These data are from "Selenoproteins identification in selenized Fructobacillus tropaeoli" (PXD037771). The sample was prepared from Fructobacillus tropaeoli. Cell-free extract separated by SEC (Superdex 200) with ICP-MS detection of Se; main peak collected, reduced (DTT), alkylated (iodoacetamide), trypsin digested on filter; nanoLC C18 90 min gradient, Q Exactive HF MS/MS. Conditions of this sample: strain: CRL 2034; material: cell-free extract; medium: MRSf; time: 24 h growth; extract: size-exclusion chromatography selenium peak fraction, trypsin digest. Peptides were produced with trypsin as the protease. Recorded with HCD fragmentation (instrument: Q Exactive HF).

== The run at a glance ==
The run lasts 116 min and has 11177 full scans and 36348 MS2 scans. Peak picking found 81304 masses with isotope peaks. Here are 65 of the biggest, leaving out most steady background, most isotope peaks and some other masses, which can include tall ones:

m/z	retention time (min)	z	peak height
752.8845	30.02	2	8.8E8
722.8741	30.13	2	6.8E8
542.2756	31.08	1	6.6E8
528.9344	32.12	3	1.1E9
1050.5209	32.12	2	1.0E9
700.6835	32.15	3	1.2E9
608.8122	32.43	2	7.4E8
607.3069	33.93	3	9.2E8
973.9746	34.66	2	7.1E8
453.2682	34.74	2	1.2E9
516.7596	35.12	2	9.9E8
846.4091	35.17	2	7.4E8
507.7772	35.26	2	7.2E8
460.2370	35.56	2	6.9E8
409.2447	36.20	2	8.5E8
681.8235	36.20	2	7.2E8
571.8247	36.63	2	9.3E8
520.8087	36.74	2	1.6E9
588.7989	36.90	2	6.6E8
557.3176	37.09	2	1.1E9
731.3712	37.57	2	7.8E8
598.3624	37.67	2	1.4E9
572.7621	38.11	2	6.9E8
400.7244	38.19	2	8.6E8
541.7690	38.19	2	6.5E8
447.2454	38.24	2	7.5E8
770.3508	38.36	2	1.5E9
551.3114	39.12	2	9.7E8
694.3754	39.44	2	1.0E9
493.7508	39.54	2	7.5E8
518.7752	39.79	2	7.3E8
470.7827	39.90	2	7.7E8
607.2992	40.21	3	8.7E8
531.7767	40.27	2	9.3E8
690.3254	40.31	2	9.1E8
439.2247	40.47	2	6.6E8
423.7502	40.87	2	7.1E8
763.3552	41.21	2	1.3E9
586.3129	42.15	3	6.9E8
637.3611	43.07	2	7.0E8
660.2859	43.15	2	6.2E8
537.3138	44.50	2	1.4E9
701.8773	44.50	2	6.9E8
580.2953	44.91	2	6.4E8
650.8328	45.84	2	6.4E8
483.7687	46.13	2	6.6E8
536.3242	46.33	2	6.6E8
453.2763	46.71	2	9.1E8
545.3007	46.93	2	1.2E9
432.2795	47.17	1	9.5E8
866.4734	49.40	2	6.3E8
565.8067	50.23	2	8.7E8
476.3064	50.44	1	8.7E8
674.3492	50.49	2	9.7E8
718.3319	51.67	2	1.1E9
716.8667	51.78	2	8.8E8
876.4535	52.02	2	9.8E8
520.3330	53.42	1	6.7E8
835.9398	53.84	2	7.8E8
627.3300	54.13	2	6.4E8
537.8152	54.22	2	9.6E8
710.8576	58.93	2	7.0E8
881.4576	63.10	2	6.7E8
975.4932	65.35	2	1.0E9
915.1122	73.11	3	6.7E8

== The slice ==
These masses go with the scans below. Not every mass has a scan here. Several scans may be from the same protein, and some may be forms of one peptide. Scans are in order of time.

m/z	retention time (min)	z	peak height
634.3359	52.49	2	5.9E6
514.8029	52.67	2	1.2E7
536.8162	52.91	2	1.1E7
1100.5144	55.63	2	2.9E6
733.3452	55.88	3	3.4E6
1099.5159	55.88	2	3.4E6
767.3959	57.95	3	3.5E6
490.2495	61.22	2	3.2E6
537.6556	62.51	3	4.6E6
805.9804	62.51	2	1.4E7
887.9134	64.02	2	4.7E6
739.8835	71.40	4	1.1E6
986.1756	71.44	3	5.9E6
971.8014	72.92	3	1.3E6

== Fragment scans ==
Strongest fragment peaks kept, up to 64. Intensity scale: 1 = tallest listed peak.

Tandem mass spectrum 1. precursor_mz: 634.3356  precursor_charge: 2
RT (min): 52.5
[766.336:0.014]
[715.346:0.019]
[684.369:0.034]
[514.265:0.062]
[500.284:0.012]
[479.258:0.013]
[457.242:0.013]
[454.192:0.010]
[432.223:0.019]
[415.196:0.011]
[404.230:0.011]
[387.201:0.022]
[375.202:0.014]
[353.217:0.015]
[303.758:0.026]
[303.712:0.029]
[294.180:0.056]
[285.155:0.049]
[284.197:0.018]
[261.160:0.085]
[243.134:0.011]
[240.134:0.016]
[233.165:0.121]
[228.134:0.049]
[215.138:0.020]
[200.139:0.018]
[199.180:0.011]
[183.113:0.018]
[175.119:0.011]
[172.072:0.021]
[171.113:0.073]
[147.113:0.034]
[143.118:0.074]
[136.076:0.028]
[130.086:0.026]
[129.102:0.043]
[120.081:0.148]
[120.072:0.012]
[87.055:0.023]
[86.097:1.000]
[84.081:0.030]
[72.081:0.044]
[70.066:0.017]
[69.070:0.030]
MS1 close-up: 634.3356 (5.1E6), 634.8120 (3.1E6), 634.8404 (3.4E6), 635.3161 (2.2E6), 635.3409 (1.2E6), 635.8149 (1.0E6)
Rank 1: LGINGEGIGYFK
Match probability: 0.99
Source protein: tRNA (Uracil-5-)-methyltransferase related enzyme (FTRO_0080100, A0A3F3HCM2)
Explained peaks:
m/z 147.11: y(1)
m/z 294.18: y(2)
m/z 457.24: y(3)
m/z 514.27: y(4)
m/z 684.37: y(6)
m/z 171.11: b(2)
m/z 284.20: b(3)
m/z 129.10: y(1)-H2O
m/z 130.09: y(1)-NH3
m/z 143.12: a(2)
m/z 172.07: internal NG
m/z 200.14: internal IN-CO
m/z 228.13: internal IN
m/z 285.16: internal GIN
m/z 84.08: imm. K-NH3
m/z 86.10: imm. L/I
m/z 87.06: imm. N
m/z 120.08: imm. F
m/z 136.08: imm. Y

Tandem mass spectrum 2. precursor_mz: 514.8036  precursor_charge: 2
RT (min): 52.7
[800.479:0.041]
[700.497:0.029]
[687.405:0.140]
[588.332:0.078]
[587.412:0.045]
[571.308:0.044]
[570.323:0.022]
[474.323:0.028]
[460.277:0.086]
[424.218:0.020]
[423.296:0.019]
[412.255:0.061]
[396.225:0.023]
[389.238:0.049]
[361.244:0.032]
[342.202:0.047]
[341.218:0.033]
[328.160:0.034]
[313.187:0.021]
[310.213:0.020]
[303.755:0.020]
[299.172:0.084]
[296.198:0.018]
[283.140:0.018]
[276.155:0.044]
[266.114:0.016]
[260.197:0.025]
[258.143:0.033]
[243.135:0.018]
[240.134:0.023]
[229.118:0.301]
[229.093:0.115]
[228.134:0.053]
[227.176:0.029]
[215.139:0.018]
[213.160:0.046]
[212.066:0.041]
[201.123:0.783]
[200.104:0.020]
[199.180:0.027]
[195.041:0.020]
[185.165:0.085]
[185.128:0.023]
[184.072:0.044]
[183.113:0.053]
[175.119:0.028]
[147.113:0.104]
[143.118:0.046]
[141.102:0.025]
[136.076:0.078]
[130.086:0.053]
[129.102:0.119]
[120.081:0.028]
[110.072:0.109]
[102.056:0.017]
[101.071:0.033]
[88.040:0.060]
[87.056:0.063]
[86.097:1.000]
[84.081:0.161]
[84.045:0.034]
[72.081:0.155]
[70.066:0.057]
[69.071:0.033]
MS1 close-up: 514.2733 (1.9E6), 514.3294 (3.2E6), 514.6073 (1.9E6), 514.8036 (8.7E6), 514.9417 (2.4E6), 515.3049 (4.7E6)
Rank 1: DLIVQALEK
Match probability: 0.99
Source protein: tRNA (Uracil-5-)-methyltransferase related enzyme (FTRO_0080100, A0A3F3HCM2)
Explained peaks:
m/z 147.11: y(1)
m/z 276.16: y(2)
m/z 389.24: y(3)
m/z 460.28: y(4)
m/z 588.33: y(5)
m/z 687.41: y(6)
m/z 229.12: b(2)
m/z 342.20: b(3)
m/z 129.10: y(1)-H2O
m/z 130.09: y(1)-NH3
m/z 258.14: y(2)-H2O
m/z 570.32: y(5)-H2O
m/z 571.31: y(5)-NH3
m/z 88.04: a(1)
m/z 201.12: a(2)
m/z 185.13: internal AL
m/z 185.17: internal IV-CO
m/z 199.18: internal LI-CO
m/z 200.10: internal QA
m/z 213.16: internal IV
m/z 215.14: internal LE-CO
m/z 227.18: internal LI
m/z 228.13: internal VQ
m/z 243.14: internal LE
m/z 299.17: internal VQA
m/z 313.19: internal QAL
m/z 341.22: internal IVQ
m/z 412.26: internal IVQA
m/z 72.08: imm. V
m/z 84.05: imm. E-H2O
m/z 84.08: imm. K-NH3
m/z 86.10: imm. L/I
m/z 101.07: imm. Q
m/z 102.06: imm. E
Likely co-fragmented peptide: NNVILLTIK [z=2] - b(2) 229.09, y(2) 260.20, b(3) 328.16, y(3) 361.24, y(5) 587.41, y(6) 700.50

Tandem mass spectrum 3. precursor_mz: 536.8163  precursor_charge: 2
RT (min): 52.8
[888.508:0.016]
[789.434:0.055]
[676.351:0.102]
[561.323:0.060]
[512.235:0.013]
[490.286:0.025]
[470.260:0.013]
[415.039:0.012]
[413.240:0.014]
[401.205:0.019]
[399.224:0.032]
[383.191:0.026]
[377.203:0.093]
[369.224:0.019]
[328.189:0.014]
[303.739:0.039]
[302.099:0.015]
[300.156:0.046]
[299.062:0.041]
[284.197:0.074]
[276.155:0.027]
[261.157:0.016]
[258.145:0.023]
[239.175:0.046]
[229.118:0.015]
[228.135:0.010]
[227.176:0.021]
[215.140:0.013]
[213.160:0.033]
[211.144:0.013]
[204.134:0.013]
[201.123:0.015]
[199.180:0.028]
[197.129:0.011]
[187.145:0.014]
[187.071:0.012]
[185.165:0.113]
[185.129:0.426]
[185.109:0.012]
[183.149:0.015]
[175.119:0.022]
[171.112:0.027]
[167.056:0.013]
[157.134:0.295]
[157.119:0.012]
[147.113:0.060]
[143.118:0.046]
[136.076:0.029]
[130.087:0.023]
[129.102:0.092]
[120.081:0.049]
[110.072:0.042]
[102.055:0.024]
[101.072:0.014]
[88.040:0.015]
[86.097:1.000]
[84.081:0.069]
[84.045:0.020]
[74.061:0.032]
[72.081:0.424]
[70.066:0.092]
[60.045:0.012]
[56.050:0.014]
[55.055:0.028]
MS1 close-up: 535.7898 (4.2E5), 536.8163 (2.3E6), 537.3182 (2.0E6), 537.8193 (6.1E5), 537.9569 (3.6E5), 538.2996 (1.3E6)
Rank 1: LAVIDALTEK
Match probability: 0.99
Source protein: tRNA (Uracil-5-)-methyltransferase related enzyme (FTRO_0080100, A0A3F3HCM2)
Explained peaks:
m/z 147.11: y(1)
m/z 276.16: y(2)
m/z 377.20: y(3)
m/z 490.29: y(4)
m/z 561.32: y(5)
m/z 676.35: y(6)
m/z 789.43: y(7)
m/z 888.51: y(8)
m/z 185.13: b(2)
m/z 284.20: b(3)
m/z 129.10: y(1)-H2O
m/z 130.09: y(1)-NH3
m/z 258.15: y(2)-H2O
m/z 157.13: a(2)
m/z 143.12: internal AV-CO
m/z 171.11: internal AV
m/z 185.17: internal VI-CO
m/z 187.07: internal DA
m/z 187.15: internal LT-CO
m/z 197.13: internal LT-H2O
m/z 201.12: internal ID-CO
m/z 213.16: internal VI
m/z 215.14: internal LT
m/z 229.12: internal ID
m/z 300.16: internal IDA
m/z 328.19: internal VID
m/z 399.22: internal AVID
m/z 401.21: internal DALT
m/z 413.24: internal IDAL
m/z 72.08: imm. V
m/z 74.06: imm. T
m/z 84.05: imm. E-H2O
m/z 84.08: imm. K-NH3
m/z 86.10: imm. L/I
m/z 88.04: imm. D
m/z 102.06: imm. E

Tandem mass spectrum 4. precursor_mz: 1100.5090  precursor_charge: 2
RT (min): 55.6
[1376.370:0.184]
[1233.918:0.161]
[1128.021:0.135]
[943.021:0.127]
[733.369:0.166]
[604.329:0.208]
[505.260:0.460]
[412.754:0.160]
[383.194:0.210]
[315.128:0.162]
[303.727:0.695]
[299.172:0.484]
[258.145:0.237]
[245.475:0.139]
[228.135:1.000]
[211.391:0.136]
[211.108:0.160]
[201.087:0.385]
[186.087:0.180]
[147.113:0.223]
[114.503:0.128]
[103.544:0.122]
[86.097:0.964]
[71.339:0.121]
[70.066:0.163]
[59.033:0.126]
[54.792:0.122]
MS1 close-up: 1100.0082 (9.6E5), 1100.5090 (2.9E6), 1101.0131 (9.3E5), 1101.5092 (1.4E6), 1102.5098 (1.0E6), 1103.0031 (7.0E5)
Rank 1: LNAEEN[Deamidated]GIENAFYEVGTAEK picked at isotope +1
Match probability: 0.75
Next best: LNAEENGIEN[Deamidated]AFYEVGTAEK picked at isotope +1, 0.15
Source protein: tRNA (Uracil-5-)-methyltransferase related enzyme (FTRO_0080100, A0A3F3HCM2)
Explained peaks for the first candidate:
m/z 147.11: y(1)
m/z 505.26: y(5)
m/z 604.33: y(6)
m/z 733.37: y(7)
m/z 228.14: b(2)
m/z 299.17: b(3)
m/z 258.15: y(2)-H2O
m/z 211.11: b(2)-NH3
m/z 186.09: internal NA
m/z 201.09: internal AE
m/z 315.13: internal NAE
m/z 86.10: imm. L/I

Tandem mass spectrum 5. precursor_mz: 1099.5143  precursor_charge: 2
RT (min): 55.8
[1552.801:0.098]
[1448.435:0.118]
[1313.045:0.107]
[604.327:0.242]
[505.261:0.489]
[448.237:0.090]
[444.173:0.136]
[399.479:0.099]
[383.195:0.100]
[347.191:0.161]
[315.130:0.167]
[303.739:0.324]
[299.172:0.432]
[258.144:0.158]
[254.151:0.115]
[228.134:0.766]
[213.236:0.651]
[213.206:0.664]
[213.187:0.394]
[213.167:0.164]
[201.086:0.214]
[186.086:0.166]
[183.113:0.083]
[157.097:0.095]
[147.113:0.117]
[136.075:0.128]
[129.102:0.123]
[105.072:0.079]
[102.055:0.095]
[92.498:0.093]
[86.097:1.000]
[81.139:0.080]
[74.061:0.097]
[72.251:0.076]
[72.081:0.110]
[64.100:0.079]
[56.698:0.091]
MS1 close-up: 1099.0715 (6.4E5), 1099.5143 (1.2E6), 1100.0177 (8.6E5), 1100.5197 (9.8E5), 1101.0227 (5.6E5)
Rank 1: LNAEENGIENAFYEVGTAEK
Match probability: 0.90
Source protein: tRNA (Uracil-5-)-methyltransferase related enzyme (FTRO_0080100, A0A3F3HCM2)
Explained peaks:
m/z 147.11: y(1)
m/z 347.19: y(3)
m/z 448.24: y(4)
m/z 505.26: y(5)
m/z 604.33: y(6)
m/z 228.13: b(2)
m/z 299.17: b(3)
m/z 129.10: y(1)-H2O
m/z 258.14: y(2)-H2O
m/z 157.10: internal VG
m/z 186.09: internal NA
m/z 201.09: internal AE
m/z 315.13: internal NAE
m/z 444.17: internal NAEE
m/z 72.08: imm. V
m/z 74.06: imm. T
m/z 86.10: imm. L/I
m/z 102.06: imm. E
m/z 136.08: imm. Y

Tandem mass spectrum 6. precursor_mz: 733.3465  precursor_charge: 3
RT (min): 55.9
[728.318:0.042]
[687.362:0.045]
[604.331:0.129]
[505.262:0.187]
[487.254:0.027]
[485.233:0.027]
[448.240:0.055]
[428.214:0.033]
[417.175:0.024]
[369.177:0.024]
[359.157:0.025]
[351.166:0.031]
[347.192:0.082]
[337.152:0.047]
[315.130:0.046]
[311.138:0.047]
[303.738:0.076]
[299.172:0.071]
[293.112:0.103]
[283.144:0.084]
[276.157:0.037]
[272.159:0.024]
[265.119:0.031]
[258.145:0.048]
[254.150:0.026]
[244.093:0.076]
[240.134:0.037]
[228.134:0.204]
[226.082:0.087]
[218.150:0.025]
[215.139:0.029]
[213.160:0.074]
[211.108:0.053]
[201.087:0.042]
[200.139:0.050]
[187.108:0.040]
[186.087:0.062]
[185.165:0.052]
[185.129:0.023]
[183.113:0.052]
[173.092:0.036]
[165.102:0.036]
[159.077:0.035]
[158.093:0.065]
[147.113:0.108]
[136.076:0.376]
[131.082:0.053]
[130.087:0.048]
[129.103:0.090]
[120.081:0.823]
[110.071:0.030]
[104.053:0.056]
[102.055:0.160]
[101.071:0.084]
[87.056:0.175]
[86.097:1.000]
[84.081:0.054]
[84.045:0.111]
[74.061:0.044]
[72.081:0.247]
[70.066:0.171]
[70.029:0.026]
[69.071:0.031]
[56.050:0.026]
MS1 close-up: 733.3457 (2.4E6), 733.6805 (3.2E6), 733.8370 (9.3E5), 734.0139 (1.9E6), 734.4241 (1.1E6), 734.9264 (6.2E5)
Same neutral mass as scan 5, in a different charge state and at about the same time. Recurring here: scan 5's b(2), b(3), y(1), y(3), y(4), y(5) and y(6).
Rank 1: LNAEENGIENAFYEVGTAEK
Match probability: 0.99
Source protein: tRNA (Uracil-5-)-methyltransferase related enzyme (FTRO_0080100, A0A3F3HCM2)
Explained peaks:
m/z 147.11: y(1)
m/z 74.06: y(1)²⁺
m/z 276.16: y(2)
m/z 347.19: y(3)
m/z 448.24: y(4)
m/z 505.26: y(5)
m/z 604.33: y(6)
m/z 228.13: b(2)
m/z 299.17: b(3)
m/z 428.21: b(4)
m/z 728.32: b(7)
m/z 129.10: y(1)-H2O
m/z 130.09: y(1)-NH3
m/z 258.15: y(2)-H2O
m/z 487.25: y(5)-H2O
m/z 211.11: b(2)-NH3
m/z 200.14: a(2)
m/z 131.08: internal GT-CO
m/z 158.09: internal NA-CO
m/z 159.08: internal GT
m/z 173.09: internal TA
m/z 186.09: internal NA
m/z 201.09: internal AE
m/z 226.08: internal EN-H2O
m/z 244.09: internal EN
m/z 265.12: internal YE-CO
m/z 283.14: internal FY-CO
m/z 293.11: internal YE
m/z 311.14: internal FY
m/z 315.13: internal NAE
m/z 359.16: internal GTAE
m/z 72.08: imm. V
m/z 84.05: imm. E-H2O
m/z 84.08: imm. K-NH3
m/z 86.10: imm. L/I
m/z 87.06: imm. N
m/z 102.06: imm. E
m/z 120.08: imm. F
m/z 136.08: imm. Y

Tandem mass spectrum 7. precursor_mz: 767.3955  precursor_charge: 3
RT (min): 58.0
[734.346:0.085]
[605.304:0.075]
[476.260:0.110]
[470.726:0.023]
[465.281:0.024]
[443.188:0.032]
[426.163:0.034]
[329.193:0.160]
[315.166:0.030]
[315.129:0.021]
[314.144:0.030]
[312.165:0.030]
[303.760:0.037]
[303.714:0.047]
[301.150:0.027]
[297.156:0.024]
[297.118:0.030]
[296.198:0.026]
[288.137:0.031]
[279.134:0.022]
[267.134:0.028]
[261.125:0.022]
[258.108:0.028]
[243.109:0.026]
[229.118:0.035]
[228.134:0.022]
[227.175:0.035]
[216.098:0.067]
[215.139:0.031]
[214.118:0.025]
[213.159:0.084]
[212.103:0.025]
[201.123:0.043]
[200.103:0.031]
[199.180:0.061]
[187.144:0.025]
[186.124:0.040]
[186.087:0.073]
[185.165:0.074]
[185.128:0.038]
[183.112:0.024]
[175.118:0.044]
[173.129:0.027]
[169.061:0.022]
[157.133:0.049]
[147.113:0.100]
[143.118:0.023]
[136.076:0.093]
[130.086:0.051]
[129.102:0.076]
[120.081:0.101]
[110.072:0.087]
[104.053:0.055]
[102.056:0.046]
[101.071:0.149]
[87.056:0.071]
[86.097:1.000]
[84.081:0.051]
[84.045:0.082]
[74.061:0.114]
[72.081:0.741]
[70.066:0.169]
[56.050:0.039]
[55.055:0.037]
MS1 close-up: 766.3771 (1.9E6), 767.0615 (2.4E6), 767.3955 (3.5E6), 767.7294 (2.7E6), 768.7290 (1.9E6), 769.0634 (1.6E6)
Rank 1: ANQEGQAQLVLVTNVEEFPGR picked at isotope +1
Match probability: 0.90
Source protein: tRNA (Uracil-5-)-methyltransferase related enzyme (FTRO_0080100, A0A3F3HCM2)
Explained peaks:
m/z 175.12: y(1)
m/z 329.19: y(3)
m/z 476.26: y(4)
m/z 605.30: y(5)
m/z 734.35: y(6)
m/z 186.09: b(2)
m/z 314.14: b(3)
m/z 443.19: b(4)
m/z 312.17: y(3)-NH3
m/z 169.06: b(2)-NH3
m/z 297.12: b(3)-NH3
m/z 426.16: b(4)-NH3
m/z 173.13: internal VT-CO
m/z 183.11: internal VT-H2O
m/z 185.17: internal LV-CO
m/z 186.12: internal NV-CO
m/z 200.10: internal QA
m/z 201.12: internal VT
m/z 213.16: internal LV
m/z 214.12: internal NV
m/z 216.10: internal TN
m/z 229.12: internal VE
m/z 243.11: internal NQ
m/z 258.11: internal QE
m/z 297.16: internal VTN-H2O
m/z 315.13: internal QEG
m/z 315.17: internal VTN
m/z 70.07: imm. P
m/z 72.08: imm. V
m/z 74.06: imm. T
m/z 84.05: imm. E-H2O
m/z 86.10: imm. L/I
m/z 87.06: imm. N
m/z 101.07: imm. Q
m/z 102.06: imm. E
m/z 120.08: imm. F

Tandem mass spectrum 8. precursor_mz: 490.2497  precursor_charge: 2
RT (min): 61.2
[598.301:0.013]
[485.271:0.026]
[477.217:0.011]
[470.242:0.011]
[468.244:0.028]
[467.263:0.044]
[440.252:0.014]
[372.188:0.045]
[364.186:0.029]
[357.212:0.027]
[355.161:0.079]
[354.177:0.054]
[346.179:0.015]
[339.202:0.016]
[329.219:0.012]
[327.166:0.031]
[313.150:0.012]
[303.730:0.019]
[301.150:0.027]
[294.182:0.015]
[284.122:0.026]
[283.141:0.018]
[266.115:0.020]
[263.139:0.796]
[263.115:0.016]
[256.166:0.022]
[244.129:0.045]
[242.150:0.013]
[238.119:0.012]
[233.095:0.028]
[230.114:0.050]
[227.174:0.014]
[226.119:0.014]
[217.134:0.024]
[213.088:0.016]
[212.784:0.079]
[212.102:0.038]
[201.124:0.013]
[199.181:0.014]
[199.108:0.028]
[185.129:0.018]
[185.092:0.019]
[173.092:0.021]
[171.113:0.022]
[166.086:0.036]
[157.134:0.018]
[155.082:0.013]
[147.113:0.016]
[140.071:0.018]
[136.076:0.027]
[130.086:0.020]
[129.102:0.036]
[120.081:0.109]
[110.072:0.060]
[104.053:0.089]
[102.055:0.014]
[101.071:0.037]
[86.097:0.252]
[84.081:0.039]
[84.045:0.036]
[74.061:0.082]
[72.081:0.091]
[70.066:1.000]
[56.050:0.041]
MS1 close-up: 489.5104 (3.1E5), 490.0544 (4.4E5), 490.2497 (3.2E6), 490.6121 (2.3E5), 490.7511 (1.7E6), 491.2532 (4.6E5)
Rank 1: unidentified

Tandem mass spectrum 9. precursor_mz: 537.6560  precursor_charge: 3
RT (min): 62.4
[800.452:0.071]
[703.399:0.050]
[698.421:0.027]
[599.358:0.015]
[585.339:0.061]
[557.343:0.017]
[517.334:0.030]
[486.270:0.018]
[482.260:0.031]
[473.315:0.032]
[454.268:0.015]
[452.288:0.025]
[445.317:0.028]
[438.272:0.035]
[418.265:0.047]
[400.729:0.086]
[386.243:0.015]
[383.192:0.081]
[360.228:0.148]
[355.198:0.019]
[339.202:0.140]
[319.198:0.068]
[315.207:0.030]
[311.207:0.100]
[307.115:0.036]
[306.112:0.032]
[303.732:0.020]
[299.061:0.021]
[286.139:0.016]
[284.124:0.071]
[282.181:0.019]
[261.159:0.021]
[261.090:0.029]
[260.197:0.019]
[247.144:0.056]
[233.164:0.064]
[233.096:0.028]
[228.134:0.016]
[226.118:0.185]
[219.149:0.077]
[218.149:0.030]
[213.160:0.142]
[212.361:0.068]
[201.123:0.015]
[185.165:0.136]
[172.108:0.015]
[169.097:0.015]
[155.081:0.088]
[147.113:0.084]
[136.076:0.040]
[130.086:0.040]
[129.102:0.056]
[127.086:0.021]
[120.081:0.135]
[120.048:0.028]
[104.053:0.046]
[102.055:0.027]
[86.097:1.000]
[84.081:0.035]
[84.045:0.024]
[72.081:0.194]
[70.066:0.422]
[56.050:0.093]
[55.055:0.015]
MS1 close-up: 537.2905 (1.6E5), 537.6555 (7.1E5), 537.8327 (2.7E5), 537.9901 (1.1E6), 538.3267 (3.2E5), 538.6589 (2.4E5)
Rank 1: IVFIPGALPGEVVTAK
Match probability: 0.99
Source protein: tRNA (Uracil-5-)-methyltransferase related enzyme (FTRO_0080100, A0A3F3HCM2)
Explained peaks:
m/z 147.11: y(1)
m/z 218.15: y(2)
m/z 319.20: y(3)
m/z 418.27: y(4)
m/z 517.33: y(5)
m/z 703.40: y(7)
m/z 800.45: y(8)
m/z 400.73: y(8)²⁺
m/z 213.16: b(2)
m/z 360.23: b(3)
m/z 473.32: b(4)
m/z 698.42: b(7)
m/z 129.10: y(1)-H2O
m/z 130.09: y(1)-NH3
m/z 201.12: y(2)-NH3
m/z 185.17: a(2)
m/z 445.32: a(4)
m/z 127.09: internal PG-CO
m/z 155.08: internal PG
m/z 219.15: internal VF-CO
m/z 226.12: internal PGA
m/z 233.16: internal FI-CO
m/z 247.14: internal VF
m/z 261.16: internal FI
m/z 282.18: internal ALP
m/z 284.12: internal PGE
m/z 286.14: internal GEV
m/z 339.20: internal IPGA
m/z 383.19: internal PGEV
m/z 482.26: internal PGEVV
m/z 70.07: imm. P
m/z 72.08: imm. V
m/z 84.05: imm. E-H2O
m/z 84.08: imm. K-NH3
m/z 86.10: imm. L/I
m/z 102.06: imm. E
m/z 120.08: imm. F

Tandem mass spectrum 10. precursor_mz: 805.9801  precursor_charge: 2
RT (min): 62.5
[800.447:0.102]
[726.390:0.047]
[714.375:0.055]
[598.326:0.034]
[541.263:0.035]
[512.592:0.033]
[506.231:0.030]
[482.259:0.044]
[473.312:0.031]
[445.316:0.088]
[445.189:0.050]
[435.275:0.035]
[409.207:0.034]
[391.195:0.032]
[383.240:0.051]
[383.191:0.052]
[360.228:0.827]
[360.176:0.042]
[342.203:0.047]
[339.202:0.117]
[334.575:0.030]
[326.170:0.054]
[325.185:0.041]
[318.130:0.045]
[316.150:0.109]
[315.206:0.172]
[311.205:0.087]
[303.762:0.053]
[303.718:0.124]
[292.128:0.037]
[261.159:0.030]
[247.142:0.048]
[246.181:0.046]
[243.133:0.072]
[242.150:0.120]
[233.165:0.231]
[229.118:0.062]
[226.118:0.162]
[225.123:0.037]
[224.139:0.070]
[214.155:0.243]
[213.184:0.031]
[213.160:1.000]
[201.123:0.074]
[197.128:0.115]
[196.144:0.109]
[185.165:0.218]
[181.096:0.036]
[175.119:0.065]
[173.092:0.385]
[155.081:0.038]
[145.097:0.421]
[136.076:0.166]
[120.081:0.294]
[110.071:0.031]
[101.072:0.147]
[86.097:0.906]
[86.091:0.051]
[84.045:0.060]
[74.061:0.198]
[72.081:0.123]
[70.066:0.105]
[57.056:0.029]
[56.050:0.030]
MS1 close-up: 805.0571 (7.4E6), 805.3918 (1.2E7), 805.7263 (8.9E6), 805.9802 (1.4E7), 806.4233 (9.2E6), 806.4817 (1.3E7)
Same neutral mass as scan 9, at another charge and at about the same time. The peaks in common include scan 9's b(2), b(3), b(4) and y(8).
Rank 1: IVFIPGALPGEVVTAK
Match probability: 0.90
Source protein: tRNA (Uracil-5-)-methyltransferase related enzyme (FTRO_0080100, A0A3F3HCM2)
Explained peaks:
m/z 800.45: y(8)
m/z 213.16: b(2)
m/z 360.23: b(3)
m/z 473.31: b(4)
m/z 201.12: y(2)-NH3
m/z 185.17: a(2)
m/z 445.32: a(4)
m/z 145.10: internal TA-CO
m/z 155.08: internal PG
m/z 173.09: internal TA
m/z 226.12: internal PGA
m/z 229.12: internal EV
m/z 233.17: internal FI-CO
m/z 242.15: internal GAL
m/z 247.14: internal VF
m/z 261.16: internal FI
m/z 339.20: internal IPGA
m/z 383.19: internal PGEV
m/z 482.26: internal PGEVV
m/z 70.07: imm. P
m/z 72.08: imm. V
m/z 74.06: imm. T
m/z 84.05: imm. E-H2O
m/z 86.10: imm. L/I
m/z 120.08: imm. F

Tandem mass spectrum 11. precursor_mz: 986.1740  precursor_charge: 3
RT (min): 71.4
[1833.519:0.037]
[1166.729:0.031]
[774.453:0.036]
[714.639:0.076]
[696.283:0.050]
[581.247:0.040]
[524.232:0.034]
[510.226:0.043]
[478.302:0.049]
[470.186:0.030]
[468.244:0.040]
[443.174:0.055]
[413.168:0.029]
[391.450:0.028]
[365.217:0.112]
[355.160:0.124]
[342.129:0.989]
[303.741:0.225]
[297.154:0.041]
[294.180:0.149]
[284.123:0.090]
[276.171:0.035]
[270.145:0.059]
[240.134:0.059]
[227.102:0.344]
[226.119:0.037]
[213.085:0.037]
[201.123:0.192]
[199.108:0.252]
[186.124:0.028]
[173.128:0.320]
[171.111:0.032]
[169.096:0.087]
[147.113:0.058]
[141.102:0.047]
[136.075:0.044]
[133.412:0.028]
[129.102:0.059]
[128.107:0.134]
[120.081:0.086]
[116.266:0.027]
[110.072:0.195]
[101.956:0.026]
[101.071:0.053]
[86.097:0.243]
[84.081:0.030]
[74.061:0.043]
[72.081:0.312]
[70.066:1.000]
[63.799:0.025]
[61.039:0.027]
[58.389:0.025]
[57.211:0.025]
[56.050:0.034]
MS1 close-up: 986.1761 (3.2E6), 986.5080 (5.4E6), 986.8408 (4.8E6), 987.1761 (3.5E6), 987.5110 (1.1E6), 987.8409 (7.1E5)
Rank 1: VTPEDPAADLVGGFELAHLSYPAQLAFK
Match probability: 0.60
Source protein: tRNA (Uracil-5-)-methyltransferase related enzyme (FTRO_0080100, A0A3F3HCM2), if the peptide is right
Explained peaks:
m/z 147.11: y(1)
m/z 74.06: y(1)²⁺
m/z 294.18: y(2)
m/z 365.22: y(3)
m/z 478.30: y(4)
m/z 774.45: y(7)
m/z 201.12: b(2)
m/z 129.10: y(1)-H2O
m/z 276.17: y(2)-H2O
m/z 524.23: b(5)-H2O
m/z 173.13: a(2)
m/z 141.10: internal PA-CO
m/z 169.10: internal PA
m/z 171.11: internal TP-CO
m/z 199.11: internal TP
m/z 213.09: internal DP
m/z 227.10: internal PE
m/z 240.13: internal PAA
m/z 284.12: internal DPA
m/z 297.15: internal PAQ
m/z 342.13: internal PED
m/z 355.16: internal DPAA
m/z 413.17: internal EDPA
m/z 443.17: internal TPED
m/z 468.24: internal PAADL
m/z 70.07: imm. P
m/z 72.08: imm. V
m/z 84.08: imm. K-NH3
m/z 86.10: imm. L/I
m/z 101.07: imm. Q
m/z 110.07: imm. H
m/z 120.08: imm. F
m/z 136.08: imm. Y

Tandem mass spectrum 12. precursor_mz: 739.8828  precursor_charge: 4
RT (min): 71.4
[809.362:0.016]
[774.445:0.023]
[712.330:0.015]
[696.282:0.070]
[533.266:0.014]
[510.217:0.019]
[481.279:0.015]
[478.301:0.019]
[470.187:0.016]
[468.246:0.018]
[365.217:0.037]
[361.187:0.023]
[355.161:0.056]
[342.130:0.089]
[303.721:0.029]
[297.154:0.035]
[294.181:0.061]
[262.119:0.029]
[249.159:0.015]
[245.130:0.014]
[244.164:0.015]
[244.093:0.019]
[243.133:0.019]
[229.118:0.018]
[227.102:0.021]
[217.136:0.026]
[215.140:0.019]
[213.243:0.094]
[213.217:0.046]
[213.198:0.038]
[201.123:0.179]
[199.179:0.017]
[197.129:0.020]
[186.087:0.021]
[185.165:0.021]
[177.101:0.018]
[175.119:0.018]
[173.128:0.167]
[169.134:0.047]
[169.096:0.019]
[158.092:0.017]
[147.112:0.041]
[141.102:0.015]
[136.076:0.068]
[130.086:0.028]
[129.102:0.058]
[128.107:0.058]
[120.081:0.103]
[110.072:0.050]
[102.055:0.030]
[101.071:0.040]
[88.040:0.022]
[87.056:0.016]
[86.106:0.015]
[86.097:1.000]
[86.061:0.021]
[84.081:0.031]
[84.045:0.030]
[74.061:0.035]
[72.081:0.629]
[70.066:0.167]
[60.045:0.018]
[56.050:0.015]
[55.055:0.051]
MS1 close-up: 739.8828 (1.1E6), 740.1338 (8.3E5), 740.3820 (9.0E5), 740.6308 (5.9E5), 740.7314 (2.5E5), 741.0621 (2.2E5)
Rank 1: VTPEDPAADLVGGFELAHLSYPAQLAFK
Match probability: 0.60
Source protein: tRNA (Uracil-5-)-methyltransferase related enzyme (FTRO_0080100, A0A3F3HCM2), if the peptide is right
Explained peaks:
m/z 147.11: y(1)
m/z 74.06: y(1)²⁺
m/z 294.18: y(2)
m/z 365.22: y(3)
m/z 478.30: y(4)
m/z 774.45: y(7)
m/z 201.12: b(2)
m/z 129.10: y(1)-H2O
m/z 130.09: y(1)-NH3
m/z 173.13: a(2)
m/z 141.10: internal PA-CO
m/z 169.10: internal PA
m/z 215.14: internal EL-CO
m/z 227.10: internal PE
m/z 229.12: internal DL
m/z 243.13: internal EL
m/z 262.12: internal GGF
m/z 297.15: internal PAQ
m/z 342.13: internal PED
m/z 355.16: internal DPAA
m/z 361.19: internal VGGF
m/z 468.25: internal PAADL
m/z 481.28: internal PAQLA
m/z 510.22: internal PEDPA
m/z 60.05: imm. S
m/z 70.07: imm. P
m/z 72.08: imm. V
m/z 84.05: imm. E-H2O
m/z 84.08: imm. K-NH3
m/z 86.10: imm. L/I
m/z 88.04: imm. D
m/z 101.07: imm. Q
m/z 102.06: imm. E
m/z 110.07: imm. H
m/z 120.08: imm. F
m/z 136.08: imm. Y

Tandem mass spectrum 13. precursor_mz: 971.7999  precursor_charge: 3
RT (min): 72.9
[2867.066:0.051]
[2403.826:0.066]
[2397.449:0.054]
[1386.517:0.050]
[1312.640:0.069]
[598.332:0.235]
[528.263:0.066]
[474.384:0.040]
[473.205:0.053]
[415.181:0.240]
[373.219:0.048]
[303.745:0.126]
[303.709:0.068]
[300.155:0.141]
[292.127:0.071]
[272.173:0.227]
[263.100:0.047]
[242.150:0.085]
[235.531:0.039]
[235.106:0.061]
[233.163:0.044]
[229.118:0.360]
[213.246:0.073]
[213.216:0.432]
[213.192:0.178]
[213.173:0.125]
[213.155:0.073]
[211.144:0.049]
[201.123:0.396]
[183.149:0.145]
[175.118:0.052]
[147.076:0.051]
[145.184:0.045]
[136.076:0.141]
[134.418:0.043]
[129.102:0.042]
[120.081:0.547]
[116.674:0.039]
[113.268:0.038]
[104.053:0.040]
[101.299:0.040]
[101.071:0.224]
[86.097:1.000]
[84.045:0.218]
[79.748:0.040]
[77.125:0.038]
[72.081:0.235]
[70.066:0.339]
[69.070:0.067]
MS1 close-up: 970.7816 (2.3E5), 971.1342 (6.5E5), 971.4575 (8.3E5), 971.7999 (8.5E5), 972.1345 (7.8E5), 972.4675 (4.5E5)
Rank 1: DLADLDSAYQVDFIQPIDM[Oxidation]FPQTPR picked at isotope +2
Match probability: 0.90
Source protein: tRNA (Uracil-5-)-methyltransferase related enzyme (FTRO_0080100, A0A3F3HCM2)
Explained peaks:
m/z 175.12: y(1)
m/z 272.17: y(2)
m/z 373.22: y(3)
m/z 598.33: y(5)
m/z 229.12: b(2)
m/z 300.16: b(3)
m/z 415.18: b(4)
m/z 528.26: b(5)
m/z 201.12: a(2)
m/z 183.15: internal PI-CO
m/z 211.14: internal PI
m/z 235.11: internal AY
m/z 242.15: internal IQ
m/z 263.10: internal DF
m/z 292.13: internal YQ
m/z 473.21: internal PIDM[Oxidation]
m/z 70.07: imm. P
m/z 72.08: imm. V
m/z 84.05: imm. Q-NH3
m/z 86.10: imm. L/I
m/z 101.07: imm. Q
m/z 104.05: imm. M
m/z 120.08: imm. F
m/z 136.08: imm. Y

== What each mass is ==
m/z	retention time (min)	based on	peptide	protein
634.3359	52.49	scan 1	LGINGEGIGYFK	tRNA (Uracil-5-)-methyltransferase related enzyme (A0A3F3HCM2)
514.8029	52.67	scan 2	DLIVQALEK	tRNA (Uracil-5-)-methyltransferase related enzyme (A0A3F3HCM2)
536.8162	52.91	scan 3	LAVIDALTEK	tRNA (Uracil-5-)-methyltransferase related enzyme (A0A3F3HCM2)
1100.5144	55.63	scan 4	LNAEEN[Deamidated]GIENAFYEVGTAEK picked at isotope +1 (uncertain)	tRNA (Uracil-5-)-methyltransferase related enzyme (A0A3F3HCM2)
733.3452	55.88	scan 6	LNAEENGIENAFYEVGTAEK	tRNA (Uracil-5-)-methyltransferase related enzyme (A0A3F3HCM2)
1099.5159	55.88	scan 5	LNAEENGIENAFYEVGTAEK	tRNA (Uracil-5-)-methyltransferase related enzyme (A0A3F3HCM2)
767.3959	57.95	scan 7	ANQEGQAQLVLVTNVEEFPGR picked at isotope +1	tRNA (Uracil-5-)-methyltransferase related enzyme (A0A3F3HCM2)
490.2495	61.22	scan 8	unknown	-
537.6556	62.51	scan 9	IVFIPGALPGEVVTAK	tRNA (Uracil-5-)-methyltransferase related enzyme (A0A3F3HCM2)
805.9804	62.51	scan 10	IVFIPGALPGEVVTAK	tRNA (Uracil-5-)-methyltransferase related enzyme (A0A3F3HCM2)
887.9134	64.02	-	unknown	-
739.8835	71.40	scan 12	VTPEDPAADLVGGFELAHLSYPAQLAFK (uncertain)	tRNA (Uracil-5-)-methyltransferase related enzyme (A0A3F3HCM2), if the peptide is right
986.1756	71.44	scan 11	VTPEDPAADLVGGFELAHLSYPAQLAFK (uncertain)	tRNA (Uracil-5-)-methyltransferase related enzyme (A0A3F3HCM2), if the peptide is right
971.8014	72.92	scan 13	DLADLDSAYQVDFIQPIDM[Oxidation]FPQTPR picked at isotope +2	tRNA (Uracil-5-)-methyltransferase related enzyme (A0A3F3HCM2)

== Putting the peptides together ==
- Scans 1, 2, 3, 4, 5, 6, 7, 9, 10 and 13: 7 peptides of tRNA (Uracil-5-)-methyltransferase related enzyme (FTRO_0080100, A0A3F3HCM2). These scans cover residues 66-77, 80-95, 148-156, 254-284, 396-415 and 468-492 of its 502 residues. Scans 11 and 12 may belong here too.